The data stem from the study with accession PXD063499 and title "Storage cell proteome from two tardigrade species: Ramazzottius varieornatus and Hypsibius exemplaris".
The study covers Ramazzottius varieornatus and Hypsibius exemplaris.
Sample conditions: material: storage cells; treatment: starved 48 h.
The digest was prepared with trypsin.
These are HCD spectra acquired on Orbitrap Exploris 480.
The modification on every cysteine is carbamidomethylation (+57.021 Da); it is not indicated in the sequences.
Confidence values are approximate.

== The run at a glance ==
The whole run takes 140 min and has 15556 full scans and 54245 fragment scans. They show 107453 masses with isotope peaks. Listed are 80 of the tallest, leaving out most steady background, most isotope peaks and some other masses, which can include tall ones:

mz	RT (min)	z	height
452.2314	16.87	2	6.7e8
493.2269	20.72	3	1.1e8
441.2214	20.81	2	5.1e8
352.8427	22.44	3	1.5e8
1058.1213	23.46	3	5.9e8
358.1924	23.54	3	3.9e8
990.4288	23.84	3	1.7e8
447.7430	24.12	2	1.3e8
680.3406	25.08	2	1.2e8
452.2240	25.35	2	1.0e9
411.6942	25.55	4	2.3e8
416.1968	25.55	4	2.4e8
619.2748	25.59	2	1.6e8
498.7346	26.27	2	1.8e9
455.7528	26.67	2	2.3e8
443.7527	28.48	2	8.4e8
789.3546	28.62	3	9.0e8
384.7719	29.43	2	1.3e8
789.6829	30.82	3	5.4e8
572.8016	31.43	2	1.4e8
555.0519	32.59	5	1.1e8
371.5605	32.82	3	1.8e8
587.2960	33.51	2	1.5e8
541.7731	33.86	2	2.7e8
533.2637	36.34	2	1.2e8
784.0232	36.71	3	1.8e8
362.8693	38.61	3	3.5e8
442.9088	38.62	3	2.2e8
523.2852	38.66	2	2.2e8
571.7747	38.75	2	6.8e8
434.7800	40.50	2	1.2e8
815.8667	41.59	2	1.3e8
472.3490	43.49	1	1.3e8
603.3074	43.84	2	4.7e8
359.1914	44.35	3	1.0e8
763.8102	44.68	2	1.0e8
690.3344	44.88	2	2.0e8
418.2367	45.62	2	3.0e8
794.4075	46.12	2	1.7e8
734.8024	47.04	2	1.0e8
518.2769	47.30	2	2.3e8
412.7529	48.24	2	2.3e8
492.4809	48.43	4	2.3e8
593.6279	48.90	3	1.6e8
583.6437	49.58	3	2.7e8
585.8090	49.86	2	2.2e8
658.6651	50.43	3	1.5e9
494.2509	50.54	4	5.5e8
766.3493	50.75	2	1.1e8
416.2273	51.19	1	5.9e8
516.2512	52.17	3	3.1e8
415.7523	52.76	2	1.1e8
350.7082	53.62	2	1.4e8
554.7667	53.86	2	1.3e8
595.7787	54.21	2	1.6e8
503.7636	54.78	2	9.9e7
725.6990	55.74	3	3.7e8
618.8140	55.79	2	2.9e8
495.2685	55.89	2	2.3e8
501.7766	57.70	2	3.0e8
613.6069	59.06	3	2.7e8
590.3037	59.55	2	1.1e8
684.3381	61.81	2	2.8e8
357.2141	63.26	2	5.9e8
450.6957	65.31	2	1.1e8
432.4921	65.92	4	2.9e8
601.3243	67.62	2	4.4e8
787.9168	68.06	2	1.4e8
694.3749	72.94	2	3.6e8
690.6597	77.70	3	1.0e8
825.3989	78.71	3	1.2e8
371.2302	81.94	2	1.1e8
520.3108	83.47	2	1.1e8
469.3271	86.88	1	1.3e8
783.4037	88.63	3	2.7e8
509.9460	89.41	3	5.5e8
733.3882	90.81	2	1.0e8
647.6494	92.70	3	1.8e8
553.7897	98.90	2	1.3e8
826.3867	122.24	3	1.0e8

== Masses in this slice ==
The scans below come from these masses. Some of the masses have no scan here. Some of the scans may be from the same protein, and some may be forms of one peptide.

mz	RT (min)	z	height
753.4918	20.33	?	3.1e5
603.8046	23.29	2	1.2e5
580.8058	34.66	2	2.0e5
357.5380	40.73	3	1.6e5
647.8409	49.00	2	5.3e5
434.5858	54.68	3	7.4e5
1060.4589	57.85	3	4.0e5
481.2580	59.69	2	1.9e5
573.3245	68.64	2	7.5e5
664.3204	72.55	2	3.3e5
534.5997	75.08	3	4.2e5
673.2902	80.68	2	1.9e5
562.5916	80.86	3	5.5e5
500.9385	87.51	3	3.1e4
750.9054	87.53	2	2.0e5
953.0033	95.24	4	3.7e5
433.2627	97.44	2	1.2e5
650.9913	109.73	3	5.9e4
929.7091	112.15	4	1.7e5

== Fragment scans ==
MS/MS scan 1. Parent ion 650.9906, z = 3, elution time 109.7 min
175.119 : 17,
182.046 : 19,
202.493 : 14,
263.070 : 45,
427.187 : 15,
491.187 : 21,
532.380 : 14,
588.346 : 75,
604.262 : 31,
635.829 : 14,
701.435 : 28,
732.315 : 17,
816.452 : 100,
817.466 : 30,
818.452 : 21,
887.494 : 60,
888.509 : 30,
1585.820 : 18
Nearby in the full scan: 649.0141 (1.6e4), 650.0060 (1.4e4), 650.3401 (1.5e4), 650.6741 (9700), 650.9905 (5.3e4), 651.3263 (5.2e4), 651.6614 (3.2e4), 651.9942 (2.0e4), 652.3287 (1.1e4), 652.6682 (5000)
Rank 1: DM[+15.9949]VEIAGANFADITNVVR
Est. probability: 0.99
Protein: DNA damage-binding protein 1 (RvY_02782-1, A0A1D1USZ8)
Annotated peaks:
- y1, 175.119
- b2, 263.070
- b4, 491.187
- y5, 588.346
- b5, 604.262
- y6, 701.435
- b7, 732.315
- y7, 816.452
- y8, 887.494

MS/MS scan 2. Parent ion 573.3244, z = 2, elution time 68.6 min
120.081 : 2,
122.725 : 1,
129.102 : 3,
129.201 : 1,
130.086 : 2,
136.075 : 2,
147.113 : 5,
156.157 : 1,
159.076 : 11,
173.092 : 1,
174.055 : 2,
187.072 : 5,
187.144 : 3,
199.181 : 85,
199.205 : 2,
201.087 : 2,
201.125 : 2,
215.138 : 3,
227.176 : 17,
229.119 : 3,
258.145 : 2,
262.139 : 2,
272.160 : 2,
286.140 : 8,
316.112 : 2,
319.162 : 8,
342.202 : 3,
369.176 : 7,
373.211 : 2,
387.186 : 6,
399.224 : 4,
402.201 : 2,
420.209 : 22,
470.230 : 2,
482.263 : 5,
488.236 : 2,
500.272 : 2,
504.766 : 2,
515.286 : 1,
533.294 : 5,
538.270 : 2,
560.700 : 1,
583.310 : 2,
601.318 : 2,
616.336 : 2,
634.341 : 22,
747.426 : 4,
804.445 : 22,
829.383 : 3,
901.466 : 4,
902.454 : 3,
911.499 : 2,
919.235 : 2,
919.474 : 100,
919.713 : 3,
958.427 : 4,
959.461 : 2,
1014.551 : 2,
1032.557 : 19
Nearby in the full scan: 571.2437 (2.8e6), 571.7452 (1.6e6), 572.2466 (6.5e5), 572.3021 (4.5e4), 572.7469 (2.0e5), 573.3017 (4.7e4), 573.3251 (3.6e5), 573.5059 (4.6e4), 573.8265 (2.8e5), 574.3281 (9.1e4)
Rank 1: IIDGITITGDK
Est. probability: 0.99
Protein: Peptidase metallopeptidase domain-containing protein (RvY_16361-1, A0A1D1VY69)
Annotated peaks:
- y1-H2O, 129.102
- y1-NH3, 130.086
- y1, 147.113
- internal TG, 159.076
- internal IT-CO, 187.144
- a2, 199.181
- internal ID-CO, 201.125
- internal IT, 215.138
- b2, 227.176
- internal ID, 229.119
- y5-H2O++, 258.145
- y2, 262.139
- internal GIT, 272.160
- internal IDG, 286.140
- y3, 319.162
- b3, 342.202
- internal TITG, 373.211
- internal DGIT, 387.186
- b4, 399.224
- y4-H2O, 402.201
- y4, 420.209
- y5-H2O, 515.286
- y5, 533.294
- y6-H2O, 616.336
- y6, 634.341
- y7, 747.426
- y8, 804.445
- y9-H2O, 901.466
- y9-NH3, 902.454
- y9, 919.474
- y10-H2O, 1014.551
- y10, 1032.557

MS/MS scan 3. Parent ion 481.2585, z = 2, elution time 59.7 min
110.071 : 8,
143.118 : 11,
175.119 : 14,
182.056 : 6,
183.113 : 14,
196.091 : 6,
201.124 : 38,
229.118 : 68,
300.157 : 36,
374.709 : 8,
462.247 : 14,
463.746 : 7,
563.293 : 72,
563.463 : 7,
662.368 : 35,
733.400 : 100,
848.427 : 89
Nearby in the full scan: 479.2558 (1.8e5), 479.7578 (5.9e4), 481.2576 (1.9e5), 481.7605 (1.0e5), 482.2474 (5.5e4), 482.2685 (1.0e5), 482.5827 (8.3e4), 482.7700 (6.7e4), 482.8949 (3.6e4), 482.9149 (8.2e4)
Rank 1: IDAVTTWR
Est. probability: 0.99
Protein: Peptidase metallopeptidase domain-containing protein (RvY_16361-1, A0A1D1VY69)
Annotated peaks:
- y1, 175.119
- a2, 201.124
- b2, 229.118
- b3, 300.157
- y3, 462.247
- y4, 563.293
- y5, 662.368
- y6, 733.400
- y7, 848.427

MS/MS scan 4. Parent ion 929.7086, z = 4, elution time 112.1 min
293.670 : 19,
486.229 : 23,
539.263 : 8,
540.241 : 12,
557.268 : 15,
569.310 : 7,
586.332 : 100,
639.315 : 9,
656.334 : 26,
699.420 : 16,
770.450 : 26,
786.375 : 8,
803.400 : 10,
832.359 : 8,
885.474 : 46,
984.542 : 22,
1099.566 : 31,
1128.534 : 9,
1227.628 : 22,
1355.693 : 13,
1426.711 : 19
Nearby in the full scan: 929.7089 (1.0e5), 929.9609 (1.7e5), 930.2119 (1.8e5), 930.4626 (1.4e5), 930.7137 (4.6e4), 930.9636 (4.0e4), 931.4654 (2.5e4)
Rank 1: SGQNVAVFGQASSGSQQSDLDLLAQQDVDALPQVSR
Est. probability: 0.90
Protein: Chitin-binding type-2 domain-containing protein (RvY_08196-1, A0A1D1V4Z1)
Annotated peaks:
- y5++, 293.670
- b5, 486.229
- b6-H2O, 539.263
- b6-NH3, 540.241
- b6, 557.268
- y5-NH3, 569.310
- y5, 586.332
- b7-NH3, 639.315
- b7, 656.334
- y6, 699.420
- y7, 770.450
- b8-NH3, 786.375
- b8, 803.400
- y8, 885.474
- y9, 984.542
- y10, 1099.566
- b12-H2O, 1128.534
- y11, 1227.628
- y12, 1355.693
- y13, 1426.711

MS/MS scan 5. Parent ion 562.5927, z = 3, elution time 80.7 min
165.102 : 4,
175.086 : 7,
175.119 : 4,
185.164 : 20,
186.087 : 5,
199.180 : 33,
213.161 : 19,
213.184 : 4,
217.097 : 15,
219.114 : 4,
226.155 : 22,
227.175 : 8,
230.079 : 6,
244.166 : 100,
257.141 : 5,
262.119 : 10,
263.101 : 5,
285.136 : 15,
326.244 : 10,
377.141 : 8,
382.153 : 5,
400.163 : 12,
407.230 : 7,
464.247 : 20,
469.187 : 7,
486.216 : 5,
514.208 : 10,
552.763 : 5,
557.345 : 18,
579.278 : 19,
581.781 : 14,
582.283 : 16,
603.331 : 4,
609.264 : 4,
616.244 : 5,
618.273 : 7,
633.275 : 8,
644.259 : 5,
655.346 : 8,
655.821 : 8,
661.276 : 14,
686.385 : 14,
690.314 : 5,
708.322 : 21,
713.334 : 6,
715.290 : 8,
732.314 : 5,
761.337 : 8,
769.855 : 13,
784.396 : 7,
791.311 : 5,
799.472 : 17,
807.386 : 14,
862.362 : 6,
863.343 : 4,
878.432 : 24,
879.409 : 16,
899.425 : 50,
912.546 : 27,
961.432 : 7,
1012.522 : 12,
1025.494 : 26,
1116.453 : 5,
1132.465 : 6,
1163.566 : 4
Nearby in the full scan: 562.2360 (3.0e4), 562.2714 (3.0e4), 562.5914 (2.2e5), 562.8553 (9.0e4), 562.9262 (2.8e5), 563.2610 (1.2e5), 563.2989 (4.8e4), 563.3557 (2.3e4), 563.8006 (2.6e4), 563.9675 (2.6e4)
Rank 1: FNDFHFAVEDGYPK
Est. probability: 0.99
Protein: Peptidase metallopeptidase domain-containing protein (RvY_16361-1, A0A1D1VY69)
Annotated peaks:
- y2-H2O, 226.155
- y2, 244.166
- b2, 262.119
- b3, 377.141
- internal DFH, 400.163
- y3, 407.230
- y4, 464.247
- internal NDFH, 514.208
- y5, 579.278
- y10++, 581.781
- y10++ isotope, 582.283
- a5, 633.275
- b5, 661.276
- y6-H2O, 690.314
- y6, 708.322
- y13++, 769.855
- b6-NH3, 791.311
- y7, 807.386
- b7-NH3, 862.362
- y8, 878.432
- b8-NH3, 961.432
- y9, 1025.494
Probably mixed in: VILIEPALTR (2+, m/z 562.86): y1 175.119, b2 213.161, b3 326.244, y5 557.345, y6 686.385, y7 799.472

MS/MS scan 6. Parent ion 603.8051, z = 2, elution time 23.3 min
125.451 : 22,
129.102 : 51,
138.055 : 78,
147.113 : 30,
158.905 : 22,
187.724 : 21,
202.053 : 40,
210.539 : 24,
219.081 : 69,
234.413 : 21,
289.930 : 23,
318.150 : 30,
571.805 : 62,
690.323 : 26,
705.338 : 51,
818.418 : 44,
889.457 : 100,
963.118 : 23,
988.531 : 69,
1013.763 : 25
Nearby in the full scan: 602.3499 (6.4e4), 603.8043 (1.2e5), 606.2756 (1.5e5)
Rank 1: AM[+15.9949]VAIKDEADK
Est. probability: 0.95
Protein: Uncharacterized protein (RvY_03384-1, A0A1D1UMW4)
Annotated peaks:
- y1-H2O, 129.102
- y1, 147.113
- b2, 219.081
- b3, 318.150
- precursor-CH4SO++, 571.805
- y6, 705.338
- y7, 818.418
- y8, 889.457
- y9, 988.531

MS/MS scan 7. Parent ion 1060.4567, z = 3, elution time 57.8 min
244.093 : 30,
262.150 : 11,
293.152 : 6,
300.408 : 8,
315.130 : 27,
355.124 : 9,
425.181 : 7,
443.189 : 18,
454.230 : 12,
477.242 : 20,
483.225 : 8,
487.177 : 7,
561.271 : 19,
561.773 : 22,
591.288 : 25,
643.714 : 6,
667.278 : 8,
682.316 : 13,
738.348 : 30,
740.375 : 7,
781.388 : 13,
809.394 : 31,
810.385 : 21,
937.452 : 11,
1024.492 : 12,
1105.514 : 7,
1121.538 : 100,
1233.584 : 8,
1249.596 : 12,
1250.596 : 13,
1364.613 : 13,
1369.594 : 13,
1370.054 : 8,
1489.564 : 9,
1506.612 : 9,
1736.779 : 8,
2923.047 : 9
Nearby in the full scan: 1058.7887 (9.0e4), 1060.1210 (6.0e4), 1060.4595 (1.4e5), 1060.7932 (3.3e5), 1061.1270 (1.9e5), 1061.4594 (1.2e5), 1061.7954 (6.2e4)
Rank 1: GGEAQPAAVDM[+15.9949]SAQDQDQDQPSQAFNSQSR
Est. probability: 0.99
Protein: Chitin-binding type-2 domain-containing protein (RvY_08196-1, A0A1D1V4Z1)
Annotated peaks:
- b3, 244.093
- y2, 262.150
- b4, 315.130
- b5-H2O, 425.181
- b5, 443.189
- internal PAAVD, 454.230
- y4, 477.242
- internal QDQD, 487.177
- y10++, 561.271
- y10++ isotope, 561.773
- y5, 591.288
- b8, 682.316
- y6, 738.348
- b9, 781.388
- y7, 809.394
- y8, 937.452
- y9, 1024.492
- y10, 1121.538
- y11, 1249.596
- y11 isotope, 1250.596
- y12, 1364.613

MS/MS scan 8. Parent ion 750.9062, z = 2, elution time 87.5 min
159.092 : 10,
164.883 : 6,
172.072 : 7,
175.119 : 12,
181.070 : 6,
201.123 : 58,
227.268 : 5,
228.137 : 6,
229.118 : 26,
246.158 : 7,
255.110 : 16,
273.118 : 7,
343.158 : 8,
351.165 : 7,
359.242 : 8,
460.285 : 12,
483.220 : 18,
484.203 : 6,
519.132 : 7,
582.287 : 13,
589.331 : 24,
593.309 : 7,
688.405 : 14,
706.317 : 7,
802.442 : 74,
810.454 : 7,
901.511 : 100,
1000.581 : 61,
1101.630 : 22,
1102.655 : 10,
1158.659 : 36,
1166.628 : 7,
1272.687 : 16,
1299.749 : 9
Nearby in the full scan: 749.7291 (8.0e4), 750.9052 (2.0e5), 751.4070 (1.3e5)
Rank 1: DLNGTVVNVETIAR
Est. probability: 0.99
Protein: DNA damage-binding protein 1 (RvY_02782-1, A0A1D1USZ8)
Annotated peaks:
- internal NG, 172.072
- y1, 175.119
- a2, 201.123
- internal LN, 228.137
- b2, 229.118
- y2, 246.158
- internal NGT-H2O, 255.110
- internal NGT, 273.118
- b3, 343.158
- y3, 359.242
- y4, 460.285
- b5-H2O, 483.220
- b5-NH3, 484.203
- b6-H2O, 582.287
- y5, 589.331
- y6, 688.405
- y7, 802.442
- y8, 901.511
- y9, 1000.581
- y10, 1101.630
- y11, 1158.659
- y12, 1272.687

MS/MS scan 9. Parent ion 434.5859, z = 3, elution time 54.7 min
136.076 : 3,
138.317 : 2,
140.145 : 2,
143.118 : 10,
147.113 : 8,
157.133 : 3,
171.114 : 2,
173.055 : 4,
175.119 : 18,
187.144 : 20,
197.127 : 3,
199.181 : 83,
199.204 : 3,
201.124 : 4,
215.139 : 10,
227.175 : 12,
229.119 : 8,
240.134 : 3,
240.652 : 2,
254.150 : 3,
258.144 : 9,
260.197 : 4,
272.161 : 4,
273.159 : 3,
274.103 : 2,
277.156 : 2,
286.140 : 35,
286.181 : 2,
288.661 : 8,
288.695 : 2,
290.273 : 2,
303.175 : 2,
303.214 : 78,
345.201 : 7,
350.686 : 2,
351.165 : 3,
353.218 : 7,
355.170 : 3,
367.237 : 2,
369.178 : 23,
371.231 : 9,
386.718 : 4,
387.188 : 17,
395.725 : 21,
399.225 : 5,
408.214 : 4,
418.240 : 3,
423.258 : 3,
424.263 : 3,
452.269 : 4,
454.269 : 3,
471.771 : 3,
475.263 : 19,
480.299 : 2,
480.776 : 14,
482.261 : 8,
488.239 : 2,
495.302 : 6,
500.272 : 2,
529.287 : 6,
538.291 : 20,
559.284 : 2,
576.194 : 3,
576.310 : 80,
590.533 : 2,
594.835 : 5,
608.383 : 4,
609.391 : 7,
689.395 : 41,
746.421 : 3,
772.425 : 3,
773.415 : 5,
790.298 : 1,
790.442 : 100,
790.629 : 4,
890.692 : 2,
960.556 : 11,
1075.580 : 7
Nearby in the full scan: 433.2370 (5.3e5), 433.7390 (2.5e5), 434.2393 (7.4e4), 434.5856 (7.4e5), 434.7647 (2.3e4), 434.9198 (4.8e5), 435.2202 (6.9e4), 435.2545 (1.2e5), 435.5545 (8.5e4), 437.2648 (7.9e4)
Against scan 2, this peptide measures about 156.10 Da heavier. The peaks in common include that scan's b2 and b4. Shifted by that mass: scan 2's y1 to 303.214 (y2 here), y2 to 418.240 (y3 here), y3 to 475.263 (y4 here), y4 to 576.310 (y5 here), y5 to 689.395 (y6 here).
Rank 1: IIDGITITGDKR
Est. probability: 0.99
Protein: Peptidase metallopeptidase domain-containing protein (RvY_16361-1, A0A1D1VY69)
Annotated peaks:
- internal GI-CO, 143.118
- internal GI, 171.114
- internal DG, 173.055
- y1, 175.119
- internal IT-CO, 187.144
- internal IT-H2O, 197.127
- a2, 199.181
- internal ID-CO, 201.124
- internal IT, 215.139
- b2, 227.175
- internal ID, 229.119
- internal GIT-H2O, 254.150
- internal GIT, 272.161
- internal TGD, 274.103
- internal IDG, 286.140
- y5++, 288.661
- y2, 303.214
- y6++, 345.201
- a4, 371.231
- y7-H2O++, 386.718
- internal DGIT, 387.188
- y7++, 395.725
- b4, 399.225
- y3, 418.240
- y8++, 452.269
- y9-H2O++, 471.771
- y4, 475.263
- y9++, 480.776
- y10-H2O++, 529.287
- y10++, 538.291
- y5-NH3, 559.284
- y5, 576.310
- y11++, 594.835
- y6, 689.395
- y7-H2O, 772.425
- y7-NH3, 773.415
- y7, 790.442
- y9, 960.556
- y10, 1075.580

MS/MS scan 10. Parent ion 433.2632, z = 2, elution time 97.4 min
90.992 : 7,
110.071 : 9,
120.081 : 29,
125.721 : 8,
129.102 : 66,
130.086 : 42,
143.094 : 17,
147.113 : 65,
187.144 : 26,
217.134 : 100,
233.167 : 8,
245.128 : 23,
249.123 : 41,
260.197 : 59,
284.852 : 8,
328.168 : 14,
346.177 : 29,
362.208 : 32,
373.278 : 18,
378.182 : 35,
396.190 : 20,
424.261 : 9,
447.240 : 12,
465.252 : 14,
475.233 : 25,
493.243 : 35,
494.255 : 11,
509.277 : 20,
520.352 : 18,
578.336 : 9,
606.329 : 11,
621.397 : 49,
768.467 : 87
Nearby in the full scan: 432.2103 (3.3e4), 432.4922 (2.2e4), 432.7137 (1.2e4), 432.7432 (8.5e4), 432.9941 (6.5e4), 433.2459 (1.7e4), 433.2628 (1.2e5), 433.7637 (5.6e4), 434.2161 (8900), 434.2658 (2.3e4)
Rank 1: PFTFILK
Est. probability: 0.99
Protein: Peptidase metallopeptidase domain-containing protein (RvY_16361-1, A0A1D1VY69)
Annotated peaks:
- imm F, 120.081
- y1-H2O, 129.102
- y1-NH3, 130.086
- y1, 147.113
- a2, 217.134
- b2, 245.128
- internal FT, 249.123
- y2, 260.197
- b3-H2O, 328.168
- b3, 346.177
- internal TFI, 362.208
- y3, 373.278
- internal FTF-H2O, 378.182
- internal FTF, 396.190
- precursor-H2O++, 424.261
- a4, 465.252
- b4-H2O, 475.233
- b4, 493.243
- internal FTFI, 509.277
- y4, 520.352
- a5, 578.336
- b5, 606.329
- y5, 621.397
- y6, 768.467

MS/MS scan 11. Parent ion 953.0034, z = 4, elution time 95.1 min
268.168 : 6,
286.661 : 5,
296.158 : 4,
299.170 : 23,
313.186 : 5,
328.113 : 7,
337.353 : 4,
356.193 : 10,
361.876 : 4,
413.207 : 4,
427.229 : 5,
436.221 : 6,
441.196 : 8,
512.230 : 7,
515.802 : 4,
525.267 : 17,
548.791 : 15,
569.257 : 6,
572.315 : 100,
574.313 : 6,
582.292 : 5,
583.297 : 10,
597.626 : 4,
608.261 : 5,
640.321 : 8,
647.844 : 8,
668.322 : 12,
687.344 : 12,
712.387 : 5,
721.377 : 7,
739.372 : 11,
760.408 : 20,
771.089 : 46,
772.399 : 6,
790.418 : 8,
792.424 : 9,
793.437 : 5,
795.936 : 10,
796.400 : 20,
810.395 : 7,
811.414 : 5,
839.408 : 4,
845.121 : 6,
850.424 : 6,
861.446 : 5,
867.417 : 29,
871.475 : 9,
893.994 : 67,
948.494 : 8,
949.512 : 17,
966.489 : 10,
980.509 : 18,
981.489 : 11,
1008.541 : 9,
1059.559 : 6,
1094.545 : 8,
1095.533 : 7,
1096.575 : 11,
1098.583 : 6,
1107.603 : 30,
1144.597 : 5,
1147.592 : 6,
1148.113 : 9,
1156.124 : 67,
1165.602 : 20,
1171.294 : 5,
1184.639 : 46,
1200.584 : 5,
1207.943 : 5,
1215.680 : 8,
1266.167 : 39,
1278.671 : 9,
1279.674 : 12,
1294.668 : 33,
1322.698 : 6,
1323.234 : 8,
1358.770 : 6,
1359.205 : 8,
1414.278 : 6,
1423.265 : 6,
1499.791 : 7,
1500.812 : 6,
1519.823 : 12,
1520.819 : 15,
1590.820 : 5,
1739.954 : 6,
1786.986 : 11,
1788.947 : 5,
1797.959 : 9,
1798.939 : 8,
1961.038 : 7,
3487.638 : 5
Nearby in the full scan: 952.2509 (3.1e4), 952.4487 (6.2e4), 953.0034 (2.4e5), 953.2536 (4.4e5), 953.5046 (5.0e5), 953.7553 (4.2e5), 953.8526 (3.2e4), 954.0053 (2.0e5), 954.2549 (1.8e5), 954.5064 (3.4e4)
Rank 1: GLQPDDIAGVQAIYGPPTTQPVAPKPTPQALDPSAAAR
Est. probability: 0.99
Protein: Peptidase metallopeptidase domain-containing protein (RvY_16361-1, A0A1D1VY69)
Annotated peaks:
- internal PVA, 268.168
- y6++, 286.661
- internal PPT, 296.158
- b3, 299.170
- internal QAI, 313.186
- internal PDD, 328.113
- internal AGVQ, 356.193
- y9-H2O++, 427.229
- internal PDDI, 441.196
- internal PPTTQ, 525.267
- y11++, 548.791
- internal PDDIAG, 569.257
- y6, 572.315
- b6-H2O, 608.261
- y13++, 647.844
- y7, 687.344
- b7, 739.372
- y15++, 760.408
- y23+++, 771.089
- y16++, 795.936
- b8, 810.395
- b9, 867.417
- y9, 871.475
- y18++, 893.994
- y28+++, 948.494
- y19-NH3++, 949.512
- b10, 966.489
- y20++, 1008.541
- b11, 1094.545
- y11, 1096.575
- y22-H2O++, 1098.583
- y22++, 1107.603
- b12-H2O, 1147.592
- y23++, 1156.124
- b12, 1165.602
- y24++, 1184.639
- y25++, 1266.167
- b13, 1278.671
- b13 isotope, 1279.674
- y13, 1294.668
- y26++, 1322.698
- y15, 1519.823
- y15 isotope, 1520.819
- y18, 1786.986

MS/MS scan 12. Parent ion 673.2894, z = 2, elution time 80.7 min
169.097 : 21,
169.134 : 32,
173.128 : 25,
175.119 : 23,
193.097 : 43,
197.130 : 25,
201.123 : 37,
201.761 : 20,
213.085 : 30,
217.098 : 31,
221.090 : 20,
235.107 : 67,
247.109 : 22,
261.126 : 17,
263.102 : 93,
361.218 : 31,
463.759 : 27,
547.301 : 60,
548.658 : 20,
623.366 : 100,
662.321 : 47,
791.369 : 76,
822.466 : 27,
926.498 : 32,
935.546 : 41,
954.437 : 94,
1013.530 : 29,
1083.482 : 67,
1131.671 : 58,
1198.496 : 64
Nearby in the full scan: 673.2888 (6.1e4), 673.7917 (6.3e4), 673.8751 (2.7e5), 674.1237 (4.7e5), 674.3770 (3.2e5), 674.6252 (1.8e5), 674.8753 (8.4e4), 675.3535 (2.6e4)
Rank 1: FDEYEDWSVR
Est. probability: 0.99
Protein: Peptidase metallopeptidase domain-containing protein (RvY_16361-1, A0A1D1VY69)
Annotated peaks:
- y1, 175.119
- a2, 235.107
- b2, 263.102
- y3, 361.218
- y4, 547.301
- y5, 662.321
- y6, 791.369
- y7, 954.437
- y8, 1083.482
- y9, 1198.496

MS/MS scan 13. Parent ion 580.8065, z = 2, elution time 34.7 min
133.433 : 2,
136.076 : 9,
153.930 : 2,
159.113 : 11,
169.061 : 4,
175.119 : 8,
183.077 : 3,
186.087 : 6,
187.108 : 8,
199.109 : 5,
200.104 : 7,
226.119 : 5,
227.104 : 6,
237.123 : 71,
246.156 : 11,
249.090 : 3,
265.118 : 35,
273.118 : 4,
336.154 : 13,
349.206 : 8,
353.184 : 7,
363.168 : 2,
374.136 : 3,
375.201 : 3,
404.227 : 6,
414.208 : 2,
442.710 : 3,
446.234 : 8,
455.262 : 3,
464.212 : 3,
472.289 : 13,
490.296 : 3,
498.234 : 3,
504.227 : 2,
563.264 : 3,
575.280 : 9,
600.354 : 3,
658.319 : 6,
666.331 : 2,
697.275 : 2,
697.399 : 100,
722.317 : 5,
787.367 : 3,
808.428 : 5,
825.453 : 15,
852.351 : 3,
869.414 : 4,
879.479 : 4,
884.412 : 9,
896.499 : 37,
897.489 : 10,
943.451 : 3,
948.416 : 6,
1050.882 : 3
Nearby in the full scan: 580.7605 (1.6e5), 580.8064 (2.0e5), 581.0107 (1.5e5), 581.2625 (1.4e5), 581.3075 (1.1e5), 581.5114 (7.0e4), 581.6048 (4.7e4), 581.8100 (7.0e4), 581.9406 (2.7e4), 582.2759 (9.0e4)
Rank 1: TYAQPQPTVR
Est. probability: 0.99
Protein: Chitin-binding type-2 domain-containing protein (RvY_08196-1, A0A1D1V4Z1)
Annotated peaks:
- imm Y, 136.076
- y1, 175.119
- internal PT, 199.109
- internal AQ, 200.104
- internal QP, 226.119
- a2, 237.123
- b2, 265.118
- b3, 336.154
- y6++, 349.206
- internal YAQ, 363.168
- y7-H2O++, 404.227
- y4-NH3, 455.262
- b4, 464.212
- y4, 472.289
- y5, 600.354
- y6, 697.399
- y7-NH3, 808.428
- y7, 825.453
- b8-H2O, 869.414
- y8-NH3, 879.479
- y8, 896.499

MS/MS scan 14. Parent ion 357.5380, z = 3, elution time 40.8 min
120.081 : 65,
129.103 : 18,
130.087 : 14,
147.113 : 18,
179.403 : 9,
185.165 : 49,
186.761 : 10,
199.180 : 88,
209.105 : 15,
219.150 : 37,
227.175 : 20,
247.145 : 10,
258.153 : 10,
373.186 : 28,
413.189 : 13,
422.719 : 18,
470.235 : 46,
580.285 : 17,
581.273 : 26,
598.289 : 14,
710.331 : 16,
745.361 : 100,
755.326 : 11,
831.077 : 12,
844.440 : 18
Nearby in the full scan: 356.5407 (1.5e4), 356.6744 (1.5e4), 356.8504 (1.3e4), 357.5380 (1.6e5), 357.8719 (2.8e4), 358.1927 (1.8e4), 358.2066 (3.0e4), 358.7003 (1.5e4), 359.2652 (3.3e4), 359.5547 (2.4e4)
Rank 1: IIVFQHADK
Est. probability: 0.99
Protein: DNA damage-binding protein 1 (RvY_02782-1, A0A1D1USZ8)
Annotated peaks:
- imm F, 120.081
- y1-H2O, 129.103
- y1-NH3, 130.087
- y1, 147.113
- a2, 199.180
- internal HA, 209.105
- internal VF-CO, 219.150
- b2, 227.175
- internal VF, 247.145
- y6++, 373.186
- y7++, 422.719
- y4, 470.235
- y5-H2O, 580.285
- y5-NH3, 581.273
- y5, 598.289
- y6, 745.361
- y7, 844.440

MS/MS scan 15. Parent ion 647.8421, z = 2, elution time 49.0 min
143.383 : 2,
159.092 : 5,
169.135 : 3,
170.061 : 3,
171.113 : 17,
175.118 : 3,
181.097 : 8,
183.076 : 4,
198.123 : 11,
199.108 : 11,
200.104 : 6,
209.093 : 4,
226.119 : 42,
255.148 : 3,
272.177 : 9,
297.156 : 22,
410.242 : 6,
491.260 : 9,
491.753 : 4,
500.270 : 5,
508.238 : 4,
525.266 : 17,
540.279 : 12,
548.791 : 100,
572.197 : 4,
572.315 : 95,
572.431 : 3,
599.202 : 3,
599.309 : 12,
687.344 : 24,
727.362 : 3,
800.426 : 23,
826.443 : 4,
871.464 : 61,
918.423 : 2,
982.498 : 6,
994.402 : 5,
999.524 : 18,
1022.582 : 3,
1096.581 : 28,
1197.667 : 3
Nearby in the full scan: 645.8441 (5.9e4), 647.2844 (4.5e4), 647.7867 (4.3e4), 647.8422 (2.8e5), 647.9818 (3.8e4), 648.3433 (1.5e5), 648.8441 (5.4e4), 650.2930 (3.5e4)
Against scan 11, this peptide measures about 2514.31 Da lighter. The peaks in common include scan 11's y6, y7, y9, y11 and y11++.
Rank 1: PTPQALDPSAAAR
Est. probability: 0.99
Protein: Peptidase metallopeptidase domain-containing protein (RvY_16361-1, A0A1D1VY69)
Annotated peaks:
- a2, 171.113
- y1, 175.118
- b2-H2O, 181.097
- internal PQ-CO, 198.123
- b2, 199.108
- internal QA, 200.104
- internal PQ, 226.119
- internal PQA, 297.156
- internal PQAL, 410.242
- y10-H2O++, 491.260
- y10-NH3++, 491.753
- y10++, 500.270
- internal PQALD, 525.266
- y11-NH3++, 540.279
- y11++, 548.791
- y6, 572.315
- y12++, 599.309
- y7, 687.344
- y8, 800.426
- y9, 871.464
- y10-NH3, 982.498
- y10, 999.524
- y11, 1096.581

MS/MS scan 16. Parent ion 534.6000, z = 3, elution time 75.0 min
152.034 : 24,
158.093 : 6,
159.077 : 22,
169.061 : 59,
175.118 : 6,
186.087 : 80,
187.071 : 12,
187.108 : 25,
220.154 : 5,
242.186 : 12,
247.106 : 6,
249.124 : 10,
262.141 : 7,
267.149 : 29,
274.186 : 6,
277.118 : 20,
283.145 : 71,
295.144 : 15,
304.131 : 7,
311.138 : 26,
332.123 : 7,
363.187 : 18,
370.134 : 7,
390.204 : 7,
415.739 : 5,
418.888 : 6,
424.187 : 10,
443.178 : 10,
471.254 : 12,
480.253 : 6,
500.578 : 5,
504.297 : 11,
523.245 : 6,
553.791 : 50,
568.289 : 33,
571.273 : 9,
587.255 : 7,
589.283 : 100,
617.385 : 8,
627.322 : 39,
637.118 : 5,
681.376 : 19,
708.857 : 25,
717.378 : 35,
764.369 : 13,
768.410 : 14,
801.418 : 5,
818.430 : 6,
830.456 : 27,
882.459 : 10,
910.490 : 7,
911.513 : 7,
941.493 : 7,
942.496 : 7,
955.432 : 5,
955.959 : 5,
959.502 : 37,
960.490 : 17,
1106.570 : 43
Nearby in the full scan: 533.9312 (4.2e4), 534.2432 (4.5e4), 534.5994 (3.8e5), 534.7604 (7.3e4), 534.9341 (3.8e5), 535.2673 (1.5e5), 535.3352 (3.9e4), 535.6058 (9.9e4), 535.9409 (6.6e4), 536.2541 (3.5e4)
Rank 1: GQYFFELKPETDK
Est. probability: 0.99
Protein: Peptidase metallopeptidase domain-containing protein (RvY_16361-1, A0A1D1VY69)
Annotated peaks:
- a2, 158.093
- b2-NH3, 169.061
- b2, 186.087
- internal LK, 242.186
- internal FE-CO, 249.124
- y2, 262.141
- internal FE, 277.118
- internal YF-CO, 283.145
- y5++, 295.144
- internal YF, 311.138
- b3-NH3, 332.123
- y3, 363.187
- internal FEL, 390.204
- y7++, 415.739
- internal FFE, 424.187
- internal PETD, 443.178
- y8-H2O++, 471.254
- y8++, 480.253
- y9++, 553.791
- y5-H2O, 571.273
- y5, 589.283
- y10++, 627.322
- y11++, 708.857
- y6, 717.378
- y12-NH3++, 764.369
- y7, 830.456
- y8-H2O, 941.493
- y8-H2O isotope, 942.496
- y8, 959.502
- y9, 1106.570

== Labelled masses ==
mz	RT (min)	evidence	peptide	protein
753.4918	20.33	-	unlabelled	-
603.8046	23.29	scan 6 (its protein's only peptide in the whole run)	AM[+15.9949]VAIKDEADK	Uncharacterized protein (A0A1D1UMW4) (rests on one peptide)
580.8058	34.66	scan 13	TYAQPQPTVR	Chitin-binding type-2 domain-containing protein (A0A1D1V4Z1)
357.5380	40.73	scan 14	IIVFQHADK	DNA damage-binding protein 1 (A0A1D1USZ8)
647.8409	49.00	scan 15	PTPQALDPSAAAR	Peptidase metallopeptidase domain-containing protein (A0A1D1VY69)
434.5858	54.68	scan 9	IIDGITITGDKR	Peptidase metallopeptidase domain-containing protein (A0A1D1VY69)
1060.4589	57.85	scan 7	GGEAQPAAVDM[+15.9949]SAQDQDQDQPSQAFNSQSR	Chitin-binding type-2 domain-containing protein (A0A1D1V4Z1)
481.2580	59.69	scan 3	IDAVTTWR	Peptidase metallopeptidase domain-containing protein (A0A1D1VY69)
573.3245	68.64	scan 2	IIDGITITGDK	Peptidase metallopeptidase domain-containing protein (A0A1D1VY69)
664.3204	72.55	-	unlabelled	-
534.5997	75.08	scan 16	GQYFFELKPETDK	Peptidase metallopeptidase domain-containing protein (A0A1D1VY69)
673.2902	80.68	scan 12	FDEYEDWSVR	Peptidase metallopeptidase domain-containing protein (A0A1D1VY69)
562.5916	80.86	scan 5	FNDFHFAVEDGYPK	Peptidase metallopeptidase domain-containing protein (A0A1D1VY69)
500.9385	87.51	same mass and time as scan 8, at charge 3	DLNGTVVNVETIAR	DNA damage-binding protein 1 (A0A1D1USZ8)
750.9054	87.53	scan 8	DLNGTVVNVETIAR	DNA damage-binding protein 1 (A0A1D1USZ8)
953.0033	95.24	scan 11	GLQPDDIAGVQAIYGPPTTQPVAPKPTPQALDPSAAAR	Peptidase metallopeptidase domain-containing protein (A0A1D1VY69)
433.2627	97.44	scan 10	PFTFILK	Peptidase metallopeptidase domain-containing protein (A0A1D1VY69)
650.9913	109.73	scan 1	DM[+15.9949]VEIAGANFADITNVVR	DNA damage-binding protein 1 (A0A1D1USZ8)
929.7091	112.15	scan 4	SGQNVAVFGQASSGSQQSDLDLLAQQDVDALPQVSR	Chitin-binding type-2 domain-containing protein (A0A1D1V4Z1)

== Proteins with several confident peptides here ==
- Scans 1, 8 and 14: 3 peptides of DNA damage-binding protein 1 (RvY_02782-1, A0A1D1USZ8). These scans cover residues 860-868, 1003-1020 and 1127-1140 of its 1149 residues.
- Scans 2, 3, 5, 9, 10, 11, 12, 15 and 16: 9 peptides of Peptidase metallopeptidase domain-containing protein (RvY_16361-1, A0A1D1VY69). These scans cover residues 201-207, 244-253, 296-333, 353-364, 370-382, 496-503 and 518-531 of its 558 residues.
- Scans 4, 7 and 13: 3 peptides of Chitin-binding type-2 domain-containing protein (RvY_08196-1, A0A1D1V4Z1). These scans cover residues 197-206 and 217-282 of its 291 residues.